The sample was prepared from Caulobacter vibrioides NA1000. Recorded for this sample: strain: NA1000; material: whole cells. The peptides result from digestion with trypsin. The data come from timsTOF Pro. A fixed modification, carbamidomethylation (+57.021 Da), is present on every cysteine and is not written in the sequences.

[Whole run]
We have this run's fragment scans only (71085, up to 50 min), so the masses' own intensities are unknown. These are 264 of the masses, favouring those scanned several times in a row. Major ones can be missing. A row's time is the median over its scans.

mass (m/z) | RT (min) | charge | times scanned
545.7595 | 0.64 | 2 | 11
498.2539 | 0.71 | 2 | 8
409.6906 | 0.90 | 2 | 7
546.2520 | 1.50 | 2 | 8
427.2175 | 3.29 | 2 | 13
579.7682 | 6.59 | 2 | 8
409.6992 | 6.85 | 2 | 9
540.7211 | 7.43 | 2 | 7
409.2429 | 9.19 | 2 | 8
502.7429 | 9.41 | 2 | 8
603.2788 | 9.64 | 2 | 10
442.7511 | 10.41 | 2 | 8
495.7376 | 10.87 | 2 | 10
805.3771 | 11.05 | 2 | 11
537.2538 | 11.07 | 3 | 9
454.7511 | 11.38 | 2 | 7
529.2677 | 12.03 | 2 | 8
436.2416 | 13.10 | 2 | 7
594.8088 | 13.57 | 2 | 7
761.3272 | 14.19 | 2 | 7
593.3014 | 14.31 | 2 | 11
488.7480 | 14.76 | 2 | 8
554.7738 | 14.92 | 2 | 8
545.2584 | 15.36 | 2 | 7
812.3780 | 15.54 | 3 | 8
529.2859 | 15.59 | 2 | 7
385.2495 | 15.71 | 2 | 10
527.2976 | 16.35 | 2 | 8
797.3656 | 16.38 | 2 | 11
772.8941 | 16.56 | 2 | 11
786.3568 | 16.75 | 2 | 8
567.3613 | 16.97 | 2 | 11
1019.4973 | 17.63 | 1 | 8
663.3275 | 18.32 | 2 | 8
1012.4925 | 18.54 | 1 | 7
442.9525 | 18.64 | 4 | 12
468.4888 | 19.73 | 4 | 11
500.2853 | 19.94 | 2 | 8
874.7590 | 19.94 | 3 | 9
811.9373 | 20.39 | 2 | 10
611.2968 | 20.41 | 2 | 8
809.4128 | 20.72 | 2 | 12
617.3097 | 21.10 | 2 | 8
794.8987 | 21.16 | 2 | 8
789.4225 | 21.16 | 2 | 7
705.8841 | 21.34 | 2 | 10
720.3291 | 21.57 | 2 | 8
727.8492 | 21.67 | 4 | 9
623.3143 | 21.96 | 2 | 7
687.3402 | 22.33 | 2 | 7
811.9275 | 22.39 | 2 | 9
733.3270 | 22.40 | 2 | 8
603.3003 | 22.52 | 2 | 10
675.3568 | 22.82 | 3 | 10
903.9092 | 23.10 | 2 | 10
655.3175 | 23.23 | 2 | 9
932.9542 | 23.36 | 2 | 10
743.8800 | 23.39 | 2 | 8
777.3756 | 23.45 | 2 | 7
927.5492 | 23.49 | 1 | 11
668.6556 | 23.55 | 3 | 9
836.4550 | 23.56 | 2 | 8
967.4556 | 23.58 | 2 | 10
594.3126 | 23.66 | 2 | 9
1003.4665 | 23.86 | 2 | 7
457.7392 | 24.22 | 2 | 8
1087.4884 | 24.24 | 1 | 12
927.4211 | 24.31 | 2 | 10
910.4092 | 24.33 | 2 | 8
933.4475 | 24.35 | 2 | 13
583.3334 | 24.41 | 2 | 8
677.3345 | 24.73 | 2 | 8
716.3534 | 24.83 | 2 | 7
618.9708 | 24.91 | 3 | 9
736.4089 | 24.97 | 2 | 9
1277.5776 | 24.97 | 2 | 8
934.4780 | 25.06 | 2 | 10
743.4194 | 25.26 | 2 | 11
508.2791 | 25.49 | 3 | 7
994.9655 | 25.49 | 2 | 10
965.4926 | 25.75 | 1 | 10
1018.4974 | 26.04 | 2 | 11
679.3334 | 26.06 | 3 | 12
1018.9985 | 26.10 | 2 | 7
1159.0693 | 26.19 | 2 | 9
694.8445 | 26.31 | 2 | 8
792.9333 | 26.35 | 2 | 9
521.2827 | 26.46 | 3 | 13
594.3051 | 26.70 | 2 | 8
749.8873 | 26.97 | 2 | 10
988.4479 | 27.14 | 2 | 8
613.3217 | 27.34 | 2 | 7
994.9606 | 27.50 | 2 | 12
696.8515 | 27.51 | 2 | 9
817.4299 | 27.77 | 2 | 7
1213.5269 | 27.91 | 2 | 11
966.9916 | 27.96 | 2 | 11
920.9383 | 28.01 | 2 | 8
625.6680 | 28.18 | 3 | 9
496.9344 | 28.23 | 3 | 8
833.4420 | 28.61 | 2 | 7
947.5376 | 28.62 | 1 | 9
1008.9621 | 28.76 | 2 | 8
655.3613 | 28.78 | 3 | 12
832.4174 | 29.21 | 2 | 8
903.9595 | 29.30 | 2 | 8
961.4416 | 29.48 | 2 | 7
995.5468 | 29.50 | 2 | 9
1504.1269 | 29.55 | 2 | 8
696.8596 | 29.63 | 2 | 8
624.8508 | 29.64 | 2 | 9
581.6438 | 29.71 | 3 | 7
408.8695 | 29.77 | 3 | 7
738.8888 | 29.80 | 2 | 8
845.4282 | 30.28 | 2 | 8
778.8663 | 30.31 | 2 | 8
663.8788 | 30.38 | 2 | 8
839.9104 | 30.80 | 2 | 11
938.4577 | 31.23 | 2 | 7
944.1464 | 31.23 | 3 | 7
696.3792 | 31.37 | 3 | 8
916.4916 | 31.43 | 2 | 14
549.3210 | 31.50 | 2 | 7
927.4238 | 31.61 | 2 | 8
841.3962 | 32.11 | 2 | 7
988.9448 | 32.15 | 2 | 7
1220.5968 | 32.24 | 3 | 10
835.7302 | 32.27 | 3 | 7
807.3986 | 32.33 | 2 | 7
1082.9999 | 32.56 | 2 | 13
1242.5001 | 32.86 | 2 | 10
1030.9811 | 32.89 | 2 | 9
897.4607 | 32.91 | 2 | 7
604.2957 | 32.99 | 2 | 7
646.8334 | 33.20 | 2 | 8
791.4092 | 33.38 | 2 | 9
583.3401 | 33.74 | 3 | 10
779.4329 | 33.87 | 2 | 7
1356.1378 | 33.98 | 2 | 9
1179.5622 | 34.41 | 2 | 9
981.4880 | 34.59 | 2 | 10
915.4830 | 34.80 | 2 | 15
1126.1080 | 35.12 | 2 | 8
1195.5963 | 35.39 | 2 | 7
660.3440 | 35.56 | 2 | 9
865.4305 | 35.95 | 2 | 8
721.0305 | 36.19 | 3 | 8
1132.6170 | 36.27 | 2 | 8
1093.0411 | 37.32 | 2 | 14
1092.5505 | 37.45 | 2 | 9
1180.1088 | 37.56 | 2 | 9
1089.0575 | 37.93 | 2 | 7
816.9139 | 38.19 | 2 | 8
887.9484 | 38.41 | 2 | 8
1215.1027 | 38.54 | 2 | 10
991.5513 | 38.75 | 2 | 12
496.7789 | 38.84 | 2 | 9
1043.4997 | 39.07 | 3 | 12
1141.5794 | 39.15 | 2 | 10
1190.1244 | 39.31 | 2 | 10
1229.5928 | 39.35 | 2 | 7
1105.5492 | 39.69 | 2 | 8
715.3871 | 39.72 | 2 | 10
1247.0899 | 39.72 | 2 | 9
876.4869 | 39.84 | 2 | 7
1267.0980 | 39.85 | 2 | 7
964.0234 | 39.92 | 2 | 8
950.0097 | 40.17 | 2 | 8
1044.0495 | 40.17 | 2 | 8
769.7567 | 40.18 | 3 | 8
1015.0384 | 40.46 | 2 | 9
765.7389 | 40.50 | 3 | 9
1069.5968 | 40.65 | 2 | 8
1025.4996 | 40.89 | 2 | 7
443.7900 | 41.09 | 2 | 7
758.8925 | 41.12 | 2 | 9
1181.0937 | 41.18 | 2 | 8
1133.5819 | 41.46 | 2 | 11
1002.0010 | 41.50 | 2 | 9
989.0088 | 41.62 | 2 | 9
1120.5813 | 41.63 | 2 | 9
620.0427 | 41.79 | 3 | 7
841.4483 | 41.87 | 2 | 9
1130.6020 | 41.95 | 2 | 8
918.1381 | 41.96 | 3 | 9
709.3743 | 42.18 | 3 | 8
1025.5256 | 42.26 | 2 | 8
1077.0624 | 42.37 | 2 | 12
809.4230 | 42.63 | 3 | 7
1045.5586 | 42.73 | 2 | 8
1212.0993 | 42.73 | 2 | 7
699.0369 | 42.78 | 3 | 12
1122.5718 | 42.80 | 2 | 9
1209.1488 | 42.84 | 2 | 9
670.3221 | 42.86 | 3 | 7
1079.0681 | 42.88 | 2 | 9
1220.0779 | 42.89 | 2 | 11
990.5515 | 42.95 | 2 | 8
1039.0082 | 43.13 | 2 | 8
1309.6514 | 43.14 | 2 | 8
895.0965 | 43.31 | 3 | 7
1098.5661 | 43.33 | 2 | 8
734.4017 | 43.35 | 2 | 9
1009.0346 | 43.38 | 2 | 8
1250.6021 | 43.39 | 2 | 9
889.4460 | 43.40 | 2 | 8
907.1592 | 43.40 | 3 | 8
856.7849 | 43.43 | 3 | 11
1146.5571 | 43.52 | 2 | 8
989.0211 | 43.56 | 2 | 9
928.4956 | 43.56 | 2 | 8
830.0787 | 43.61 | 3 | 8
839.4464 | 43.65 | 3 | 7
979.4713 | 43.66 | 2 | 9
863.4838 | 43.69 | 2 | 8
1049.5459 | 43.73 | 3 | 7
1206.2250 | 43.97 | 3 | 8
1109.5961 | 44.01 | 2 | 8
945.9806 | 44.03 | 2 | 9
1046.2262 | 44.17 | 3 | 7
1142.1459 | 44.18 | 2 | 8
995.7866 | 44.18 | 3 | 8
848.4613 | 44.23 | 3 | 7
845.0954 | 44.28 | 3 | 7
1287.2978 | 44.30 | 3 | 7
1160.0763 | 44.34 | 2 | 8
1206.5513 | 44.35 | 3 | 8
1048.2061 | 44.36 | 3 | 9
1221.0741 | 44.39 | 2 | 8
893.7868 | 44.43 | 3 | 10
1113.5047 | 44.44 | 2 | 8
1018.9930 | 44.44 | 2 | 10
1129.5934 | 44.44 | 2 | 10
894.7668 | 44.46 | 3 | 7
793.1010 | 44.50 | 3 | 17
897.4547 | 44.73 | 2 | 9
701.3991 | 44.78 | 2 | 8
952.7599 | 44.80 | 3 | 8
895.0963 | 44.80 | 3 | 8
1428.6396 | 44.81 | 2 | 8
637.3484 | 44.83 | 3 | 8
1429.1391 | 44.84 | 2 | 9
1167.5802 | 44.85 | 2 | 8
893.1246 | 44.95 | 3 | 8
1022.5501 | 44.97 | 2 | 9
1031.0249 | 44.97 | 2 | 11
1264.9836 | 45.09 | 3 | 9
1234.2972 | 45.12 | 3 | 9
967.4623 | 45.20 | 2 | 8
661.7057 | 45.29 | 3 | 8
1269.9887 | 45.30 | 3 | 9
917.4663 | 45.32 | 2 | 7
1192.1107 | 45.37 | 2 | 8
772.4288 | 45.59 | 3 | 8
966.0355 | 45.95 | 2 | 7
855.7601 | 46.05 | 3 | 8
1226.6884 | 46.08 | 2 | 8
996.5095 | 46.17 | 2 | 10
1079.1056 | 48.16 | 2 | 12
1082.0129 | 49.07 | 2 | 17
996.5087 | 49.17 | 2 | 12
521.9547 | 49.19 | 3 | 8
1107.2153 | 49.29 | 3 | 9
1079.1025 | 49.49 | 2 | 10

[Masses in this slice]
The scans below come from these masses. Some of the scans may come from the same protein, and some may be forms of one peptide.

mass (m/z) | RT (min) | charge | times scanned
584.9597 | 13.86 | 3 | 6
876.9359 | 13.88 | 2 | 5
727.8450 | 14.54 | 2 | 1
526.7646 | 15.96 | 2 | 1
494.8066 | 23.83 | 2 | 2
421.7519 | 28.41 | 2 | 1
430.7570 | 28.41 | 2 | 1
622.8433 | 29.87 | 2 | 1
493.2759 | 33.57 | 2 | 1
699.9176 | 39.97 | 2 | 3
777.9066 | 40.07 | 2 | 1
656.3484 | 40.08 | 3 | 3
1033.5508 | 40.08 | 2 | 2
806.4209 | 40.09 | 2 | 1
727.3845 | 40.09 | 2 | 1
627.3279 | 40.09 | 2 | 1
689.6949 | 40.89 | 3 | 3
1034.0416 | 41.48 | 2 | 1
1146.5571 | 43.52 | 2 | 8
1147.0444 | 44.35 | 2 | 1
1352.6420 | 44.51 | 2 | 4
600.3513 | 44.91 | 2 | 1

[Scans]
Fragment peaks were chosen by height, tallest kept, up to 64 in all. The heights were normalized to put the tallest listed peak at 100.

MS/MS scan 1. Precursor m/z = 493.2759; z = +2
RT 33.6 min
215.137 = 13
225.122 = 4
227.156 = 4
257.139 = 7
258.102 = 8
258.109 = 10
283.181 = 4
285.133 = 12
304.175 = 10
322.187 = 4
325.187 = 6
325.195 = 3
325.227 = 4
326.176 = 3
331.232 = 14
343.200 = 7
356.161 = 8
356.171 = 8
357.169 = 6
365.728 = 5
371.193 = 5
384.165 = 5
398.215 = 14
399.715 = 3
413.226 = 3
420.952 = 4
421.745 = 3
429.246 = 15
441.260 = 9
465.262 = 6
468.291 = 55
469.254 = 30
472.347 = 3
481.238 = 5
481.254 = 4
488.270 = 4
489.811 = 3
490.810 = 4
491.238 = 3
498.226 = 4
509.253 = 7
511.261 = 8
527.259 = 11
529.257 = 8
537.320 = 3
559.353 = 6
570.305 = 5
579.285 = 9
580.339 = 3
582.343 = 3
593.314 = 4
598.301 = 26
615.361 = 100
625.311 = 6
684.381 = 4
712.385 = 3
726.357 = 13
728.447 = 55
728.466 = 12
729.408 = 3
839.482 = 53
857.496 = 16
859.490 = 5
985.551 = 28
Assignment: GAEIFHALK
How sure: 0.99
Source protein: Enolase (eno, B8GW68)
Annotation:
257.139	int. FH-CO
258.109	b3+
285.133	int. FH
322.187	int. HAL
331.232	y3+
343.200	a4+
356.171	int. FHA
371.193	b4+
429.246	y7++
468.291	y4+
469.254	int. IFHA
527.259	int. EIFH
615.361	y5+
726.357	b7+
728.447	y6+
839.482	y7-H2O+
857.496	y7+
985.551	prec+

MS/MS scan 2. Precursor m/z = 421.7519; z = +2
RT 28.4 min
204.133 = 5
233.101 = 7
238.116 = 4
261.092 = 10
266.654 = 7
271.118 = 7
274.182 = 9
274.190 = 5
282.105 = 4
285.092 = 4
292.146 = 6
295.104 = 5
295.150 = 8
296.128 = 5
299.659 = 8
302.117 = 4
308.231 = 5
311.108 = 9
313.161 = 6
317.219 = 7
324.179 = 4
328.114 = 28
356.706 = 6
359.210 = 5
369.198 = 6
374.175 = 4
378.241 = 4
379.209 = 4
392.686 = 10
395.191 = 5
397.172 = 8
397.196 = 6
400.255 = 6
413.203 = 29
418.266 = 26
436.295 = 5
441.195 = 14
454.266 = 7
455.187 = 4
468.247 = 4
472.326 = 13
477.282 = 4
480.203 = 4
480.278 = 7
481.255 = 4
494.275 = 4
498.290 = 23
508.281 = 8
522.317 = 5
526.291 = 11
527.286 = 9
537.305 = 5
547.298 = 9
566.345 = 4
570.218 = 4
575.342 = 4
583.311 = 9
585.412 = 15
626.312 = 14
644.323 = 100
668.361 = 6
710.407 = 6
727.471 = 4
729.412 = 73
Assignment: LLT[Dehydrated]DTLGK
How sure: 0.55
Other candidates: LLTD[Dehydrated]TLGK, 0.25; LLTDT[Dehydrated]LGK, 0.10
Source protein: Enolase (eno, B8GW68)
Annotation, assuming the first:
204.133	y2+
299.659	y6-H2O++
317.219	y3+
400.255	y4-H2O+
413.203	int. LT[Dehydrated]DT
418.266	y4+
498.290	a5+
508.281	b5-H2O+
526.291	b5+
729.412	y7+

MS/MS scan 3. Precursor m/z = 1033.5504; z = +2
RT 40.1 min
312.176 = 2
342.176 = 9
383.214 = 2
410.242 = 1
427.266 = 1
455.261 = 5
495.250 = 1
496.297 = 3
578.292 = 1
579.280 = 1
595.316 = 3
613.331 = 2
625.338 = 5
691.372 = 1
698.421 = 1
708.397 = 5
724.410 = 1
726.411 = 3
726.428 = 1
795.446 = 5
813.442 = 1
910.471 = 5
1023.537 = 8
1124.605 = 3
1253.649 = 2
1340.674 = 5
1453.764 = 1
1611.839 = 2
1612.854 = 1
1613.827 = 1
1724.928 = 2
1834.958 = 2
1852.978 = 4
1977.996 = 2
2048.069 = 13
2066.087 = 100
Assignment: VNQIGTLSETIDAVELAHR
How sure: 0.99
Source protein: Enolase (eno, B8GW68)
Annotation:
312.176	y2+
342.176	b3+
383.214	y3+
427.266	a4+
455.261	b4+
495.250	b5-NH3+
496.297	y4+
595.316	b6-H2O+
613.331	b6+
625.338	y5+
698.421	a7+
708.397	b7-H2O+
724.410	y6+
726.411	b7+
795.446	y7+
813.442	b8+
910.471	y8+
1124.605	y10+
1253.649	y11+
1340.674	y12+
1453.764	y13+
1611.839	y15+
1612.854	y15+ 13C
1724.928	y16+
1834.958	y17-H2O+
1852.978	y17+
2066.087	prec+

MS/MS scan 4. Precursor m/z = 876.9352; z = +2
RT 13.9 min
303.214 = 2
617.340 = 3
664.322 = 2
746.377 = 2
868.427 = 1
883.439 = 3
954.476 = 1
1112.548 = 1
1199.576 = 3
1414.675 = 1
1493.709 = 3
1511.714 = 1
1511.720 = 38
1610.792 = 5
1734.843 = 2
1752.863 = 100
Assignment: AAVPSGASTGAHEANEKR
How sure: 0.99
Source protein: Enolase (eno, B8GW68)
Annotation:
303.214	y2+
617.340	y5+
664.322	y13++
746.377	y6+
868.427	prec-NH3++
883.439	y7+
954.476	y8+
1112.548	y10+
1199.576	y11+
1414.675	y14+
1493.709	y15-H2O+
1511.720	y15+
1610.792	y16+
1752.863	prec+

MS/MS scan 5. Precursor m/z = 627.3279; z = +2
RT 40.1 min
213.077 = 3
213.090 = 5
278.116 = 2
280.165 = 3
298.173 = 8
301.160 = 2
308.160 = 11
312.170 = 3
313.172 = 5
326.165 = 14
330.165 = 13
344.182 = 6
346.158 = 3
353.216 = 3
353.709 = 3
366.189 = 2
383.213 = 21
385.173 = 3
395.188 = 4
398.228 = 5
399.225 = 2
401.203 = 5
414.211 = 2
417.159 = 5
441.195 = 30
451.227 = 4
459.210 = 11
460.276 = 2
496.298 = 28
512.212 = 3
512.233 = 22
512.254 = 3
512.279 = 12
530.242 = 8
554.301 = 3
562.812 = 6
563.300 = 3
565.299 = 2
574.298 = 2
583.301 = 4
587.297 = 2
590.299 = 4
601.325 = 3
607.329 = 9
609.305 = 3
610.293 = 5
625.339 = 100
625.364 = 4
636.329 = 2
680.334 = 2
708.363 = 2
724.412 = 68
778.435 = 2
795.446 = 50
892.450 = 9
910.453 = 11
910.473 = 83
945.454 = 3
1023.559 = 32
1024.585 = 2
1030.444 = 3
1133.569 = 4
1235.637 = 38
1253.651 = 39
Against scan 3, this peptide measures about 812.44 Da lighter. Recurring here: that scan's y3+, y4+, y5+, y6+, y7+ and y8+.
Assignment: ETIDAVELAHR
How sure: 0.99
Source protein: Enolase (eno, B8GW68)
Annotation:
213.090	b2-H2O+
313.172	y5++
326.165	b3-H2O+
330.165	int. TID
344.182	b3+
353.709	y6-H2O++
366.189	y3-NH3+
383.213	y3+
398.228	y7++
399.225	int. IDAV
401.203	int. TIDA
441.195	b4-H2O+
451.227	int. ELAH
459.210	b4+
496.298	y4+
512.233	b5-H2O+
512.279	y9++
530.242	b5+
554.301	y10-NH3++
562.812	y10++
607.329	y5-H2O+
625.339	y5+
724.412	y6+
778.435	y7-NH3+
795.446	y7+
892.450	y8-H2O+
910.473	y8+
1023.559	y9+
1253.651	prec+

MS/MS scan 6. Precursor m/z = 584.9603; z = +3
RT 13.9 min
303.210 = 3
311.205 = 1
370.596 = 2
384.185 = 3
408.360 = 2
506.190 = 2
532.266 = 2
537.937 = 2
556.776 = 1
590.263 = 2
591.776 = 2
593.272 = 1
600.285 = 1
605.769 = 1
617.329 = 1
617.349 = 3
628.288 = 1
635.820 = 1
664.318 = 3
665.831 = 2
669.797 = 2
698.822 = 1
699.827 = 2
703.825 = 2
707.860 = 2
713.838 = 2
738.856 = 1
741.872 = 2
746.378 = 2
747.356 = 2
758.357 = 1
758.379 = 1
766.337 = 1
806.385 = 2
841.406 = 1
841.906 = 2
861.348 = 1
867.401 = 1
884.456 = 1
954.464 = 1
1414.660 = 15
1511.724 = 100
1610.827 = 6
Same neutral mass as scan 4, at another charge and at about the same time. Shared peaks include that scan's y2+, y5+, y6+, y8+, y13++, y14+ and y15+.
Assignment: AAVPSGASTGAHEANEKR
How sure: 0.99
Source protein: Enolase (eno, B8GW68)
Annotation:
303.210	y2+
556.776	y10++
591.776	y11-NH3++
600.285	y11++
617.329	y5+
635.820	y12++
664.318	y13++
698.822	y14-H2O++
746.378	y6+
747.356	y15-H2O++
841.406	y17++
841.906	y17++ 13C
954.464	y8+
1414.660	y14+
1511.724	y15+

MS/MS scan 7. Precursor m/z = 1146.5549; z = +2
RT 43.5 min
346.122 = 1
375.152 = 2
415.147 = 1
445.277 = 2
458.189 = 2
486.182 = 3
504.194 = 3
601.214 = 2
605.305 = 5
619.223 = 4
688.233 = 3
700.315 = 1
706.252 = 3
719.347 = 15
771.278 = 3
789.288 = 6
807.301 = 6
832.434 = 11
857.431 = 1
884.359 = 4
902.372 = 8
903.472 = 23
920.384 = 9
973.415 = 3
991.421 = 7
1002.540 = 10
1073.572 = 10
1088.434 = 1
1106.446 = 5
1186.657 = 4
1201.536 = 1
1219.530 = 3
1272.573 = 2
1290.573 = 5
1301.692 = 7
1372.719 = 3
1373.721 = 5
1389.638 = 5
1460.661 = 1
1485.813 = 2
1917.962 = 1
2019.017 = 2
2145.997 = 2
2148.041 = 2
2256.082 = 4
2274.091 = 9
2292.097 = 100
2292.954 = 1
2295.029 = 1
Assignment: SGETEDSTIADLAVALNCGQIK
How sure: 0.99
Source protein: Enolase (eno, B8GW68)
Annotation:
346.122	int. TED
375.152	b4+
445.277	y4+
486.182	b5-H2O+
504.194	b5+
601.214	b6-H2O+
605.305	y5+
619.223	b6+
688.233	b7-H2O+
706.252	b7+
719.347	y6+
789.288	b8-H2O+
807.301	b8+
832.434	y7+
902.372	b9-H2O+
903.472	y8+
920.384	b9+
973.415	b10-H2O+
991.421	b10+
1002.540	y9+
1073.572	y10+
1088.434	b11-H2O+
1106.446	b11+
1186.657	y11+
1201.536	b12-H2O+
1219.530	b12+
1272.573	b13-H2O+
1290.573	b13+
1301.692	y12+
1372.719	y13+
1373.721	y13+ 13C
1389.638	b14+
1460.661	b15+
1485.813	y14+
1917.962	y18+
2019.017	y19+
2145.997	b21+
2148.041	y20+
2292.097	prec+

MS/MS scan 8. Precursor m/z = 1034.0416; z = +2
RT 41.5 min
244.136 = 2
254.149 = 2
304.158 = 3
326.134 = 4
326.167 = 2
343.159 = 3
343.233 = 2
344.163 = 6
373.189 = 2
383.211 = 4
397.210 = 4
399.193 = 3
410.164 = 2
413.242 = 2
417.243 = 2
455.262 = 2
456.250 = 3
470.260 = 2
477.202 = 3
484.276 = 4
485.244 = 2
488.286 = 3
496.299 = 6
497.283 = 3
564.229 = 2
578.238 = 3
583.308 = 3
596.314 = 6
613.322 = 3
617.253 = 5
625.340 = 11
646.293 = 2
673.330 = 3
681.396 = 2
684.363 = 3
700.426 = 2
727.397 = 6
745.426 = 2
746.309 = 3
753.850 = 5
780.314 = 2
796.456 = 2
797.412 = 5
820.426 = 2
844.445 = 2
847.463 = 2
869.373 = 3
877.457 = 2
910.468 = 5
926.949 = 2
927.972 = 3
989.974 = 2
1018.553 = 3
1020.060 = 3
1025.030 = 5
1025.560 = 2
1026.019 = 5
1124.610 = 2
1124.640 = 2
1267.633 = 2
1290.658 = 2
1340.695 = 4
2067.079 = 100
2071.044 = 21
Relative to scan 3, this peptide measures about 0.98 Da heavier. The peaks in common include that scan's y3+, y4+, y5+, y8+, y10+ and y12+. Shifted by that mass: scan 3's b3+ to 343.159, b4+ to 456.250, b7+ to 727.397.
Assignment: VN[Deamidated]QIGTLSETIDAVELAHR
How sure: 0.55
Other candidates: VNQ[Deamidated]IGTLSETIDAVELAHR, 0.30; something else, 0.15
Source protein: Enolase (eno, B8GW68)
Annotation, assuming the first:
326.134	b3-NH3+
343.159	b3+
383.211	y3+
413.242	int. AVEL
456.250	b4+
496.299	y4+
596.314	b6-H2O+
625.340	y5+
727.397	b7+
797.412	b8-NH3+
910.468	y8+
1025.030	prec-H2O++
1124.610	y10+
1340.695	y12+
2067.079	prec+

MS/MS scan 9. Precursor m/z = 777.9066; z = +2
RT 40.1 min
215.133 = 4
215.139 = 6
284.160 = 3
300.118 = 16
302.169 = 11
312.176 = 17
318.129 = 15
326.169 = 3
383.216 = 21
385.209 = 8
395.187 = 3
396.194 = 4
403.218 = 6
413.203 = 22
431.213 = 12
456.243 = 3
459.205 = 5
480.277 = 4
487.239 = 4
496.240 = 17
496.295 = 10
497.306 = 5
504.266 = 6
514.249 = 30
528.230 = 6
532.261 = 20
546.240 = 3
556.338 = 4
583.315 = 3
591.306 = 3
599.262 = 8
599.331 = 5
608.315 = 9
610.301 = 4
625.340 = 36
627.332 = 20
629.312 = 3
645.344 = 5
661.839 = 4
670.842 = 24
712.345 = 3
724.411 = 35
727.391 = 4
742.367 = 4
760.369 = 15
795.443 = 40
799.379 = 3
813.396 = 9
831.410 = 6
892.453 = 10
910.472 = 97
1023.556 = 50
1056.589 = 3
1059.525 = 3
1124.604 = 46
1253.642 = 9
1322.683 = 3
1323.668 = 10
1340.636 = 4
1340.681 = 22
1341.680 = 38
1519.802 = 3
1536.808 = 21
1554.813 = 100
Against scan 5, this peptide measures about 301.16 Da heavier. Shared peaks include scan 5's y3+, y4+, y5+, y6+, y7+, y8+ and y9+. Shifted by that mass: that scan's b3+ to 645.344 (b6+ here), b4+ to 760.369 (b7+ here), b5+ to 831.410 (b8+ here).
Assignment: TLSETIDAVELAHR
How sure: 0.99
Source protein: Enolase (eno, B8GW68)
Annotation:
215.139	b2+
284.160	b3-H2O+
300.118	int. SET-H2O
302.169	b3+
312.176	y2+
318.129	int. SET
383.216	y3+
403.218	a4+
413.203	b4-H2O+
431.213	b4+
459.205	int. ETID
496.295	y4+
504.266	a5+
514.249	b5-H2O+
532.261	b5+
608.315	y5-NH3+
625.340	y5+
627.332	y11++
645.344	b6+
661.839	y12-H2O++
670.842	y12++
724.411	y6+
727.391	y13++
742.367	b7-H2O+
760.369	b7+
795.443	y7+
813.396	b8-H2O+
831.410	b8+
892.453	y8-H2O+
910.472	y8+
1023.556	y9+
1059.525	b10+
1124.604	y10+
1253.642	y11+
1322.683	y12-H2O+
1323.668	y12-NH3+
1340.681	y12+
1554.813	prec+

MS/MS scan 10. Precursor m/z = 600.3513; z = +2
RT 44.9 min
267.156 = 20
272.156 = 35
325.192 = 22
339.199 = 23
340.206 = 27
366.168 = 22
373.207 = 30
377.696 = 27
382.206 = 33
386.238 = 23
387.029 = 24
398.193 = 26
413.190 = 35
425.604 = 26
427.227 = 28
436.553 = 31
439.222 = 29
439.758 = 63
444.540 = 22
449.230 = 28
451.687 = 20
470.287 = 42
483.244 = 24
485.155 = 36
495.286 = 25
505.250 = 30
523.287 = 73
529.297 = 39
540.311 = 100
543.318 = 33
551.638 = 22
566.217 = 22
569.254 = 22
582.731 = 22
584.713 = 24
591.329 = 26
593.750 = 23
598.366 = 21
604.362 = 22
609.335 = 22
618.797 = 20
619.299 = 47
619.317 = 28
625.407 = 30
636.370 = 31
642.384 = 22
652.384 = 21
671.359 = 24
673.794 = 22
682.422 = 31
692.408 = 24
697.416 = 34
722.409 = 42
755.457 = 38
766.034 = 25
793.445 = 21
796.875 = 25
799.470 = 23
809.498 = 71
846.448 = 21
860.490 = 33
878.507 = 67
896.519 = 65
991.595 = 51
Assignment: LGANAILGVSLAT
How sure: 0.75
Other candidates: something else, 0.25
Source protein: Enolase (eno, B8GW68), if the peptide is right
Annotation:
373.207	y4-H2O+
427.227	b5+
523.287	b6-NH3+
529.297	y6-H2O+
540.311	b6+
636.370	b7-NH3+
642.384	y7-H2O+
692.408	b8-H2O+
755.457	y8-H2O+
809.498	b9+
878.507	b10-H2O+
896.519	b10+
991.595	b11-H2O+

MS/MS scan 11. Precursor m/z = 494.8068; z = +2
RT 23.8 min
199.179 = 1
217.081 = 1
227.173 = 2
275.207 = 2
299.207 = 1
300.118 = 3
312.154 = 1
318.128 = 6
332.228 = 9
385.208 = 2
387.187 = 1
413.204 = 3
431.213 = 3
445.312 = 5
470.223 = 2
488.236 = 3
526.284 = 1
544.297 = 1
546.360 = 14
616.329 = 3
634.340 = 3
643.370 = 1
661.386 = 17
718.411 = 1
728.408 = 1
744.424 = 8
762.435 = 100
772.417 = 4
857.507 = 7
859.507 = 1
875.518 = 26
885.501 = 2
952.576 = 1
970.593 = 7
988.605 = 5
Assignment: LLTDTLGKK
How sure: 0.99
Source protein: Enolase (eno, B8GW68)
Annotation:
199.179	a2+
217.081	int. TD
227.173	b2+
275.207	y2+
299.207	int. LGK
300.118	int. TDT-H2O
318.128	int. TDT
332.228	y3+
387.187	int. DTLG
431.213	int. LTDT
445.312	y4+
526.284	b5-H2O+
544.297	b5+
546.360	y5+
643.370	y6-H2O+
661.386	y6+
744.424	y7-H2O+
762.435	y7+
857.507	y8-H2O+
875.518	y8+
988.605	prec+

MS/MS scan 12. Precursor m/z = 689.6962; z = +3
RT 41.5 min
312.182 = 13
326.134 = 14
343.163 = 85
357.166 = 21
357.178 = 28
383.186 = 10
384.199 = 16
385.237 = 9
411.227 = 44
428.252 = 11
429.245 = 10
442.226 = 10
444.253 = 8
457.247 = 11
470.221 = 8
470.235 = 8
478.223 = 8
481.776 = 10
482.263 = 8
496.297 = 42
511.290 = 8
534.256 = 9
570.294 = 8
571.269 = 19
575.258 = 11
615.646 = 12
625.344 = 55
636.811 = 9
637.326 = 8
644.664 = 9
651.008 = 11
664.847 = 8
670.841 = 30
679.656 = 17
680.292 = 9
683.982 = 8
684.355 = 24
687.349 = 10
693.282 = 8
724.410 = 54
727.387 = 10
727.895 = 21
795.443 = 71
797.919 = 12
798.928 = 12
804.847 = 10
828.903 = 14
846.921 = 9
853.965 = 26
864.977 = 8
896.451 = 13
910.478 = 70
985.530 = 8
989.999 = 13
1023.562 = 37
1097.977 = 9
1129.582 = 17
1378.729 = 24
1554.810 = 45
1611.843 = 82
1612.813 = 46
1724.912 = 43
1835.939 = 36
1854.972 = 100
Compared with scan 3, this peptide measures about 0.98 Da heavier. Recurring here: that scan's y2+, y4+, y5+, y6+, y7+, y8+, y15+ and y16+. Shifted by that mass: scan 3's b3+ to 343.163, b7+ to 727.387.
Assignment: VN[Deamidated]QIGTLSETIDAVELAHR
How sure: 0.80
Other candidates: VNQ[Deamidated]IGTLSETIDAVELAHR, 0.15
Source protein: Enolase (eno, B8GW68)
Annotation, assuming the first:
312.182	y2+
326.134	b3-NH3+
343.163	b3+
357.178	int. N[Deamidated]QI
496.297	y4+
625.344	y5+
670.841	y12++
724.410	y6+
727.387	b7+
795.443	y7+
797.919	y15-NH3++
853.965	y16-H2O++
910.478	y8+
1023.562	y9+
1554.810	y14+
1611.843	y15+
1724.912	y16+
1835.939	y17-NH3+

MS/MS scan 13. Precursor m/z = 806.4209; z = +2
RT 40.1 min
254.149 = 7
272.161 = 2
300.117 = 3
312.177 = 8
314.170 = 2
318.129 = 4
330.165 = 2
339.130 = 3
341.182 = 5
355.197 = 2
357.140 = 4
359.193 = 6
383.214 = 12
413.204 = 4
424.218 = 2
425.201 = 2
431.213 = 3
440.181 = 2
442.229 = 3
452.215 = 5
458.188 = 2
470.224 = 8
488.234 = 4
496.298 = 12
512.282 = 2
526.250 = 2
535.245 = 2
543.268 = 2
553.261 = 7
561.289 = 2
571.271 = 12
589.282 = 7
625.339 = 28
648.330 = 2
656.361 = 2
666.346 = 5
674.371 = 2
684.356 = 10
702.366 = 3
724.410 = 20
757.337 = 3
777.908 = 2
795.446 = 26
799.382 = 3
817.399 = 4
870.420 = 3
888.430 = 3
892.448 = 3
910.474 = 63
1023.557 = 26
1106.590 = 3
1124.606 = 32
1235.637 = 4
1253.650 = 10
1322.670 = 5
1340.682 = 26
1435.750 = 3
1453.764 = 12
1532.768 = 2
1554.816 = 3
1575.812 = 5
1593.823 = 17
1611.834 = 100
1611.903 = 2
Relative to scan 9, this peptide measures about 57.03 Da heavier. Recurring here: scan 9's y5+, y6+, y7+, y8+, y9+, y10+, y11+ and y12+. Moved by the same mass: that scan's b2+ to 272.161 (b3+ here), b3+ to 359.193 (b4+ here), b4+ to 488.234 (b5+ here), b5+ to 589.282 (b6+ here), b6+ to 702.366 (b7+ here).
Assignment: GTLSETIDAVELAHR
How sure: 0.99
Source protein: Enolase (eno, B8GW68)
Annotation:
254.149	b3-H2O+
272.161	b3+
300.117	int. SET-H2O
312.177	y2+
314.170	int. ELA
318.129	int. SET
330.165	int. LSE
341.182	b4-H2O+
359.193	b4+
383.214	y3+
431.213	int. TLSE
470.224	b5-H2O+
488.234	b5+
496.298	y4+
512.282	y9++
561.289	a6+
571.271	b6-H2O+
589.282	b6+
625.339	y5+
674.371	a7+
684.356	b7-H2O+
702.366	b7+
724.410	y6+
777.908	y14++
795.446	y7+
799.382	b8-H2O+
817.399	b8+
870.420	b9-H2O+
888.430	b9+
910.474	y8+
1023.557	y9+
1106.590	y10-H2O+
1124.606	y10+
1235.637	y11-H2O+
1253.650	y11+
1322.670	y12-H2O+
1340.682	y12+
1435.750	y13-H2O+
1453.764	y13+
1554.816	y14+
1611.834	prec+

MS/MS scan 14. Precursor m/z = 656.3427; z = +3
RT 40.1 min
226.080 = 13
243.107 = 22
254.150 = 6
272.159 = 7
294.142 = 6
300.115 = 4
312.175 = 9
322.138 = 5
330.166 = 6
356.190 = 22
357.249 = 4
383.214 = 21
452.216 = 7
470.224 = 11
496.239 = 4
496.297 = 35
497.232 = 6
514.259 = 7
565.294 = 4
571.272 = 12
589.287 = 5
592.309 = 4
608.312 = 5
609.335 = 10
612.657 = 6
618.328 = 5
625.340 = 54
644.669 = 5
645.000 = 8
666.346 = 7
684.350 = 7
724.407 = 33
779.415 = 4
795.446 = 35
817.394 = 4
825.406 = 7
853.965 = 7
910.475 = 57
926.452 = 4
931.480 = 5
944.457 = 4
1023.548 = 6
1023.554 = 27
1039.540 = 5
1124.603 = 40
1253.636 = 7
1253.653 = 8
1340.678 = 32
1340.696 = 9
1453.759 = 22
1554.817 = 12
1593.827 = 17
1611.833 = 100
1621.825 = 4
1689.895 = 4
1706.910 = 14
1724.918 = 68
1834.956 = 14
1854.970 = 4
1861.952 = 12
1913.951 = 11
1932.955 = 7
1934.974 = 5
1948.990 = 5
Relative to scan 3, this peptide measures about 99.08 Da lighter. The peaks in common include scan 3's y7+, y8+, y10+, y11+, y12+, y13+, y15+ and y16+. Shifted by that mass: scan 3's b4+ to 356.190 (b3+ here), b6+ to 514.259 (b5+ here).
Assignment: NQIGTLSETIDAVELAHR
How sure: 0.99
Source protein: Enolase (eno, B8GW68)
Annotation:
226.080	b2-NH3+
243.107	b2+
254.150	int. IGT-H2O
272.159	int. IGT
312.175	y2+
330.166	int. LSE
356.190	b3+
383.214	y3+
496.297	y4+
497.232	b5-NH3+
514.259	b5+
608.312	y5-NH3+
609.335	b6-H2O+
618.328	y11-H2O++
625.340	y5+
724.407	y6+
795.446	y7+
825.406	b8-H2O+
853.965	y16-H2O++
910.475	y8+
926.452	b9-H2O+
944.457	b9+
1023.554	y9+
1039.540	b10-H2O+
1124.603	y10+
1253.653	y11+
1340.678	y12+
1453.759	y13+
1554.817	y14+
1593.827	y15-H2O+
1611.833	y15+
1706.910	y16-H2O+
1724.918	y16+
1834.956	y17-H2O+

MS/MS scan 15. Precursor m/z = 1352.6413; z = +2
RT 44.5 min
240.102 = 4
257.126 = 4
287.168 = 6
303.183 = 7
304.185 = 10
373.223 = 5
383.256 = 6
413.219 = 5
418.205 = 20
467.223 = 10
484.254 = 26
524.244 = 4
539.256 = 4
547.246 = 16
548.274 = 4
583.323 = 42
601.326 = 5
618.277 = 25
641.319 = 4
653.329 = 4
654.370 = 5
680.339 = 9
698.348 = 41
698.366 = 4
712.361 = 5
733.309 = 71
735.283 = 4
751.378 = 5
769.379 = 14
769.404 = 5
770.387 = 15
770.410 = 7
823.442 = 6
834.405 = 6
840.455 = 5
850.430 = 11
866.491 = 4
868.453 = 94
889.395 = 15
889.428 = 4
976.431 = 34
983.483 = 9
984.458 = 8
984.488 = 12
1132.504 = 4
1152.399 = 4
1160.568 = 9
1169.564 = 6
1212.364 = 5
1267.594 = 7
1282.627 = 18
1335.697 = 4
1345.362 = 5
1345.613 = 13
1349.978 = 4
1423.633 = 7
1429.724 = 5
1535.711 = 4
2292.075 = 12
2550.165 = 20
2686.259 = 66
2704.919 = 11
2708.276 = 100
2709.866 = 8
Assignment: GVQQAVDAVN[Deamidated]GEIFDALSGVDAEDQR
How sure: 0.98
Source protein: Enolase (eno, B8GW68)
Annotation:
257.126	int. QQ
303.183	y2+
413.219	b4+
418.205	y3+
467.223	b5-NH3+
484.254	b5+
547.246	y4+
583.323	b6+
618.277	y5+
680.339	b7-H2O+
698.348	b7+
733.309	y6+
751.378	b8-H2O+
769.379	b8+
840.455	a9+
850.430	b9-H2O+
868.453	b9+
889.395	y8+
976.431	y9+
983.483	b10+
1160.568	y11+
1169.564	b12+
1282.627	b13+
1429.724	b14+
1535.711	y14+
2292.075	y22+

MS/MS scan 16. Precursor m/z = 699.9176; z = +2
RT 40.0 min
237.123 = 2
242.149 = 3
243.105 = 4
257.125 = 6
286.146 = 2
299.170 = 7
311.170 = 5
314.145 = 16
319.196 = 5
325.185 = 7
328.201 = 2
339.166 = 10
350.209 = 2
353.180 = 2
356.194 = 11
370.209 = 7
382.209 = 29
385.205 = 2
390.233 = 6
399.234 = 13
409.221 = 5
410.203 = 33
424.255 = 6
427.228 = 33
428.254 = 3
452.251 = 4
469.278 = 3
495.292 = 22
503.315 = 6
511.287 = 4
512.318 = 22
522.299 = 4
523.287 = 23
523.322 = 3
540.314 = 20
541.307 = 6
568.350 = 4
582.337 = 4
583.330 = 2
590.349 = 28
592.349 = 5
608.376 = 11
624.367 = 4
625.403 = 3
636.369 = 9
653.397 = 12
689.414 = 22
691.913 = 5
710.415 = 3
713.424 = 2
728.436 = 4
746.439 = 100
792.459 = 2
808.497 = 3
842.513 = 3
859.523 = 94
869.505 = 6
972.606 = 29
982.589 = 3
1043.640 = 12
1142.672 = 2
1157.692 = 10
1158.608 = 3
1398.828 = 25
Assignment: LGANAILGVSLATAK
How sure: 0.99
Source protein: Enolase (eno, B8GW68)
Annotation:
242.149	b3+
257.125	int. ANA
299.170	int. NAI
314.145	int. GANA
319.196	y3+
339.166	b4-NH3+
356.194	b4+
370.209	int. ANAI
390.233	y4+
399.234	a5+
409.221	b5-H2O+
410.203	b5-NH3+
427.228	b5+
503.315	y5+
512.318	a6+
522.299	b6-H2O+
523.287	b6-NH3+
540.314	b6+
590.349	y6+
625.403	a7+
636.369	b7-NH3+
653.397	b7+
689.414	y7+
710.415	b8+
728.436	y8-H2O+
746.439	y8+
792.459	b9-NH3+
859.523	y9+
972.606	y10+
1043.640	y11+
1157.692	y12+
1398.828	prec+

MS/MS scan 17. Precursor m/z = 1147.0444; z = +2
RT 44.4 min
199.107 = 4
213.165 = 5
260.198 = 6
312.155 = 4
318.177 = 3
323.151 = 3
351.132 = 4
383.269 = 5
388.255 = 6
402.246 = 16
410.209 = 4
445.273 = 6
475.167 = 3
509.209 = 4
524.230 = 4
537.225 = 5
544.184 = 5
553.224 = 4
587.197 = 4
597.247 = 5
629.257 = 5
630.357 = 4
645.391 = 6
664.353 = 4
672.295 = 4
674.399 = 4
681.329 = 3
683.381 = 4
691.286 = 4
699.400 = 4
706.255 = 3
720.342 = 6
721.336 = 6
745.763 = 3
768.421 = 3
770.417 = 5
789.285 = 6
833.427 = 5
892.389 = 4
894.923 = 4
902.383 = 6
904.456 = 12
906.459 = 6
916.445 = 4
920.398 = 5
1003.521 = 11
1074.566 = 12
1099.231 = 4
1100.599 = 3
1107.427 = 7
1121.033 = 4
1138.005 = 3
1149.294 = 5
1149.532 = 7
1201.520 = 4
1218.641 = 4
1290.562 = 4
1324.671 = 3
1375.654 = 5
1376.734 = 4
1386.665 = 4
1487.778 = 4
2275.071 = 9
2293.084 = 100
Compared with scan 7, this peptide measures about 0.98 Da heavier. Recurring here: that scan's b7+, b9+, b13+ and y4+. Shifted by that mass: that scan's y6+ to 720.342, y7+ to 833.427, y8+ to 904.456, y9+ to 1003.521, y10+ to 1074.566.
Assignment: SGETEDSTIADLAVALN[Deamidated]CGQIK
How sure: 0.90
Source protein: Enolase (eno, B8GW68)
Annotation:
260.198	y2+
388.255	y3+
445.273	y4+
475.167	int. ETED
706.255	b7+
720.342	y6+
789.285	b8-H2O+
833.427	y7+
892.389	a9+
902.383	b9-H2O+
904.456	y8+
920.398	b9+
1003.521	y9+
1074.566	y10+
1201.520	b12-H2O+
1290.562	b13+
2293.084	prec+

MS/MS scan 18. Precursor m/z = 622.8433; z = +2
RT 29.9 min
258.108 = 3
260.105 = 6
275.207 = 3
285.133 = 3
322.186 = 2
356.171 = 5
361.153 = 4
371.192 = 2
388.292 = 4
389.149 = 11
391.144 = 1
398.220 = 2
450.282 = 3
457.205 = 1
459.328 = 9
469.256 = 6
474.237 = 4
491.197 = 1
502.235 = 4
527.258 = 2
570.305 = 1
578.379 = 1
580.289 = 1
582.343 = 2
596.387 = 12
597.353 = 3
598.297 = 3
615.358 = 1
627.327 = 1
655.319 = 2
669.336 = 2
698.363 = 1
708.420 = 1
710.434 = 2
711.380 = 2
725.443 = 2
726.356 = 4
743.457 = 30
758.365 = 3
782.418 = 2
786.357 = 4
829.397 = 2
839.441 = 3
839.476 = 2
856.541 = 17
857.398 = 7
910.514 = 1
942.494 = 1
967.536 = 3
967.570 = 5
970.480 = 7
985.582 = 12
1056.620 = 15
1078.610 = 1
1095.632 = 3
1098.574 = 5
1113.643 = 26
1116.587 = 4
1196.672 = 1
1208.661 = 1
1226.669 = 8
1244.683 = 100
Assignment: MGAEIFHALKK
How sure: 0.99
Source protein: Enolase (eno, B8GW68)
Annotation:
258.108	int. GAE
260.105	b3+
275.207	y2+
285.133	int. FH
322.186	int. HAL
356.171	int. FHA
361.153	a4+
371.192	int. GAEI
388.292	y3+
389.149	b4+
398.220	int. IFH
450.282	int. HALK
459.328	y4+
469.256	int. IFHA
474.237	a5+
502.235	b5+
527.258	int. EIFH
596.387	y5+
743.457	y6+
758.365	a7+
786.357	b7+
829.397	a8+
856.541	y7+
857.398	b8+
967.570	y8-H2O+
970.480	b9+
985.582	y8+
1056.620	y9+
1095.632	y10-H2O+
1098.574	b10+
1113.643	y10+
1244.683	prec+

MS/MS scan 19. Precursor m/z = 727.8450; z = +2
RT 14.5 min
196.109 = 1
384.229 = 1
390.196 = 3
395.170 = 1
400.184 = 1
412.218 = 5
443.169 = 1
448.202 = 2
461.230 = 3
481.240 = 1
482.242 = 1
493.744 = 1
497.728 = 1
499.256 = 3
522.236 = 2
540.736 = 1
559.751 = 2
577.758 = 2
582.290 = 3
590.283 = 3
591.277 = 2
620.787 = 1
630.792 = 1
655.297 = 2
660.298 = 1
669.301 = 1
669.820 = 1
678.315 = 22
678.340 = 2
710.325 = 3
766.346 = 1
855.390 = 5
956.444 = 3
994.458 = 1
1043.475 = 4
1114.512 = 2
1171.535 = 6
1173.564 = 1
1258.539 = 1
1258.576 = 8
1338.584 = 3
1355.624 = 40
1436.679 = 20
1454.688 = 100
Assignment: VPSGASTGAHEANEK
How sure: 0.99
Source protein: Enolase (eno, B8GW68)
Annotation:
390.196	y3+
395.170	int. GAHE
400.184	int. PSGAS
412.218	b5+
461.230	y4+
481.240	b6-H2O+
497.728	b11++
499.256	b6+
522.236	y10++
577.758	y12-NH3++
582.290	b7-H2O+
590.283	y5+
620.787	y13-H2O++
669.301	y14-H2O++
678.315	y14++
710.325	y6-NH3+
855.390	y8+
956.444	y9+
994.458	b11+
1043.475	y10+
1114.512	y11+
1171.535	y12+
1258.576	y13+
1338.584	y14-NH3+
1355.624	y14+
1454.688	prec+

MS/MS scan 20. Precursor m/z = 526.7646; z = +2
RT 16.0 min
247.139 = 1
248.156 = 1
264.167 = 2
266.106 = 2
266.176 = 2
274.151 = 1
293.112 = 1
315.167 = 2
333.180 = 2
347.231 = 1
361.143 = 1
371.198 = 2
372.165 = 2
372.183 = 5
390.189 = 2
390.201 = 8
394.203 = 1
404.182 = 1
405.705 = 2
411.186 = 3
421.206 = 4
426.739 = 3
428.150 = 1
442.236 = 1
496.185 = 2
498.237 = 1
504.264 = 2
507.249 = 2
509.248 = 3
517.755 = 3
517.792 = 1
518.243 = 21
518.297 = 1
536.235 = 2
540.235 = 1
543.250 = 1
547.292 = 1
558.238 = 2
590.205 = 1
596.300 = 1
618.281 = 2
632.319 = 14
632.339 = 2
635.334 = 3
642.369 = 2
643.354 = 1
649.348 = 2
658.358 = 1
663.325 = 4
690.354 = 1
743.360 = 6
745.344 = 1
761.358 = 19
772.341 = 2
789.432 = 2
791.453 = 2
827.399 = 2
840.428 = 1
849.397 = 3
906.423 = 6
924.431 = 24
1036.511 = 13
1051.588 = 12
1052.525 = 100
Assignment: KYELEGEGK
How sure: 0.99
Source protein: Enolase (eno, B8GW68)
Annotation:
264.167	a2+
274.151	b2-H2O+
315.167	y3-H2O+
333.180	y3+
372.183	y4-H2O+
390.201	y4+
404.182	b3-NH3+
421.206	b3+
517.755	prec-H2O++
632.319	y6+
635.334	a5+
663.325	b5+
743.360	y7-H2O+
761.358	y7+
849.397	b7+
906.423	b8+
924.431	y8+
1052.525	prec+

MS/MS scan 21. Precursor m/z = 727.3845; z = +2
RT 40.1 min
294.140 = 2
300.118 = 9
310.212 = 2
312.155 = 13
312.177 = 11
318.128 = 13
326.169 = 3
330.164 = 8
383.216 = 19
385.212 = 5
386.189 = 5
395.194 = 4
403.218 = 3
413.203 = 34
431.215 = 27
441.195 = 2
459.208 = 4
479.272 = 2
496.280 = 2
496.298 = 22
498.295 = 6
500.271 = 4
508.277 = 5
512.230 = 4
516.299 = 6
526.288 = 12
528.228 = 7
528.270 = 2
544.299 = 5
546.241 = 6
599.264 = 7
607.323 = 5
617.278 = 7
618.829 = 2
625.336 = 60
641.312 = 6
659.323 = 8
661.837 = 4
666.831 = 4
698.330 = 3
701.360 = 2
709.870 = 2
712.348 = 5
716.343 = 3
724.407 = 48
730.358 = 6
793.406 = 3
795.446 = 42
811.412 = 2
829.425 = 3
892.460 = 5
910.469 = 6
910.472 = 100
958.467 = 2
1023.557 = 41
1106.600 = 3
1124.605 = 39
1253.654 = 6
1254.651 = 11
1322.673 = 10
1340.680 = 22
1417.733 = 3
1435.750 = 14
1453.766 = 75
Compared with scan 9, this peptide measures about 101.04 Da lighter. Recurring here: scan 9's y5+, y6+, y7+, y8+, y9+, y10+, y11+ and y12+. Shifted by that mass: that scan's b4+ to 330.164 (b3+ here), b5+ to 431.215 (b4+ here), b6+ to 544.299 (b5+ here), b7+ to 659.323 (b6+ here), b8+ to 730.358 (b7+ here).
Assignment: LSETIDAVELAHR
How sure: 0.99
Source protein: Enolase (eno, B8GW68)
Annotation:
300.118	int. SET-H2O
312.155	b3-H2O+
312.177	y2+
318.128	int. SET
330.164	b3+
383.216	y3+
403.218	a4+
413.203	b4-H2O+
431.215	b4+
459.208	int. ETID
479.272	y4-NH3+
496.298	y4+
516.299	a5+
526.288	b5-H2O+
544.299	b5+
607.323	y5-H2O+
625.336	y5+
641.312	b6-H2O+
659.323	b6+
661.837	y12-H2O++
712.348	b7-H2O+
724.407	y6+
730.358	b7+
795.446	y7+
811.412	b8-H2O+
829.425	b8+
892.460	y8-H2O+
910.472	y8+
958.467	b9+
1023.557	y9+
1106.600	y10-H2O+
1124.605	y10+
1253.654	y11+
1322.673	y12-H2O+
1340.680	y12+
1453.766	prec+

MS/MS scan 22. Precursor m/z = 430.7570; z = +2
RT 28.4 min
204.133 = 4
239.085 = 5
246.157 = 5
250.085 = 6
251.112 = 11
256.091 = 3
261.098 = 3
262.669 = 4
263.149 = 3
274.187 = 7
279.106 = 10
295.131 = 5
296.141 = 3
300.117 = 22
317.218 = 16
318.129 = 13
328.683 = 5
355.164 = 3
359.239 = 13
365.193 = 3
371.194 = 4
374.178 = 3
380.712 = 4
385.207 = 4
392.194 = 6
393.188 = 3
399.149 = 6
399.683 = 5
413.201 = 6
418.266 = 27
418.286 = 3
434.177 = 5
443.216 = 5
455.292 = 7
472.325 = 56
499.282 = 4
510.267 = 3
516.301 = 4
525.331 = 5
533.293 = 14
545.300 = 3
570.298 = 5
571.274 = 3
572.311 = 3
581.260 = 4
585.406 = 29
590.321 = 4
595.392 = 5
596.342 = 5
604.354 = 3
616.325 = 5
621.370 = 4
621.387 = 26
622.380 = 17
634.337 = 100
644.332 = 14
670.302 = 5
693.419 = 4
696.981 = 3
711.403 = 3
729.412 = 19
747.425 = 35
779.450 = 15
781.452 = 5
Compared with scan 11, this peptide measures about 128.10 Da lighter. Shifted by that mass: that scan's y3+ to 204.133 (y2+ here), y4+ to 317.218 (y3+ here), y5+ to 418.266 (y4+ here), y6+ to 533.293 (y5+ here), y7+ to 634.337 (y6+ here).
Assignment: LLTDTLGK
How sure: 0.99
Source protein: Enolase (eno, B8GW68)
Annotation:
204.133	y2+
300.117	int. TDT-H2O
317.218	y3+
318.129	int. TDT
418.266	y4+
533.293	y5+
616.325	y6-H2O+
634.337	y6+
729.412	y7-H2O+
747.425	y7+

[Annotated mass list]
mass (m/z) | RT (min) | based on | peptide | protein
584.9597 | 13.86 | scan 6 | AAVPSGASTGAHEANEKR | eno
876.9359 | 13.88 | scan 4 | AAVPSGASTGAHEANEKR | eno
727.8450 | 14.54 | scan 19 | VPSGASTGAHEANEK | eno
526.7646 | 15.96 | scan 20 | KYELEGEGK | eno
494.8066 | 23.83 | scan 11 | LLTDTLGKK | eno
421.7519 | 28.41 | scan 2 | LLT[Dehydrated]DTLGK (site uncertain) | eno
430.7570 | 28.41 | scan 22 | LLTDTLGK | eno
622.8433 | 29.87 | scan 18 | MGAEIFHALKK | eno
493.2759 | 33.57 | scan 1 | GAEIFHALK | eno
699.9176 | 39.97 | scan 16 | LGANAILGVSLATAK | eno
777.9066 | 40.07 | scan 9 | TLSETIDAVELAHR | eno
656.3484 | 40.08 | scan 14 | NQIGTLSETIDAVELAHR | eno
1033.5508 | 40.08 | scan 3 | VNQIGTLSETIDAVELAHR | eno
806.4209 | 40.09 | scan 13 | GTLSETIDAVELAHR | eno
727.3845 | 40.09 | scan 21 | LSETIDAVELAHR | eno
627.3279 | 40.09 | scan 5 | ETIDAVELAHR | eno
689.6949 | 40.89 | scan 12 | VN[Deamidated]QIGTLSETIDAVELAHR (site uncertain) | eno
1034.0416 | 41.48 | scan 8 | VN[Deamidated]QIGTLSETIDAVELAHR (site uncertain) | eno
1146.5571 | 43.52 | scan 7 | SGETEDSTIADLAVALNCGQIK | eno
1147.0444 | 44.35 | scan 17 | SGETEDSTIADLAVALN[Deamidated]CGQIK | eno
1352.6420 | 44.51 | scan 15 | GVQQAVDAVN[Deamidated]GEIFDALSGVDAEDQR | eno
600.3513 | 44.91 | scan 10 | LGANAILGVSLAT (uncertain) | eno, if the peptide is right

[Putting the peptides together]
- Scans 1, 2, 3, 4, 5, 6, 7, 8, 9, 11, 12, 13, 14, 15, 16, 17, 18, 19, 20, 21 and 22: 16 peptides of Enolase (eno, B8GW68). These scans cover residues 35-52, 63-88, 106-120, 181-191, 253-261, 298-306, 338-356 and 367-388 of its 426 residues. Scan 10 may belong here too.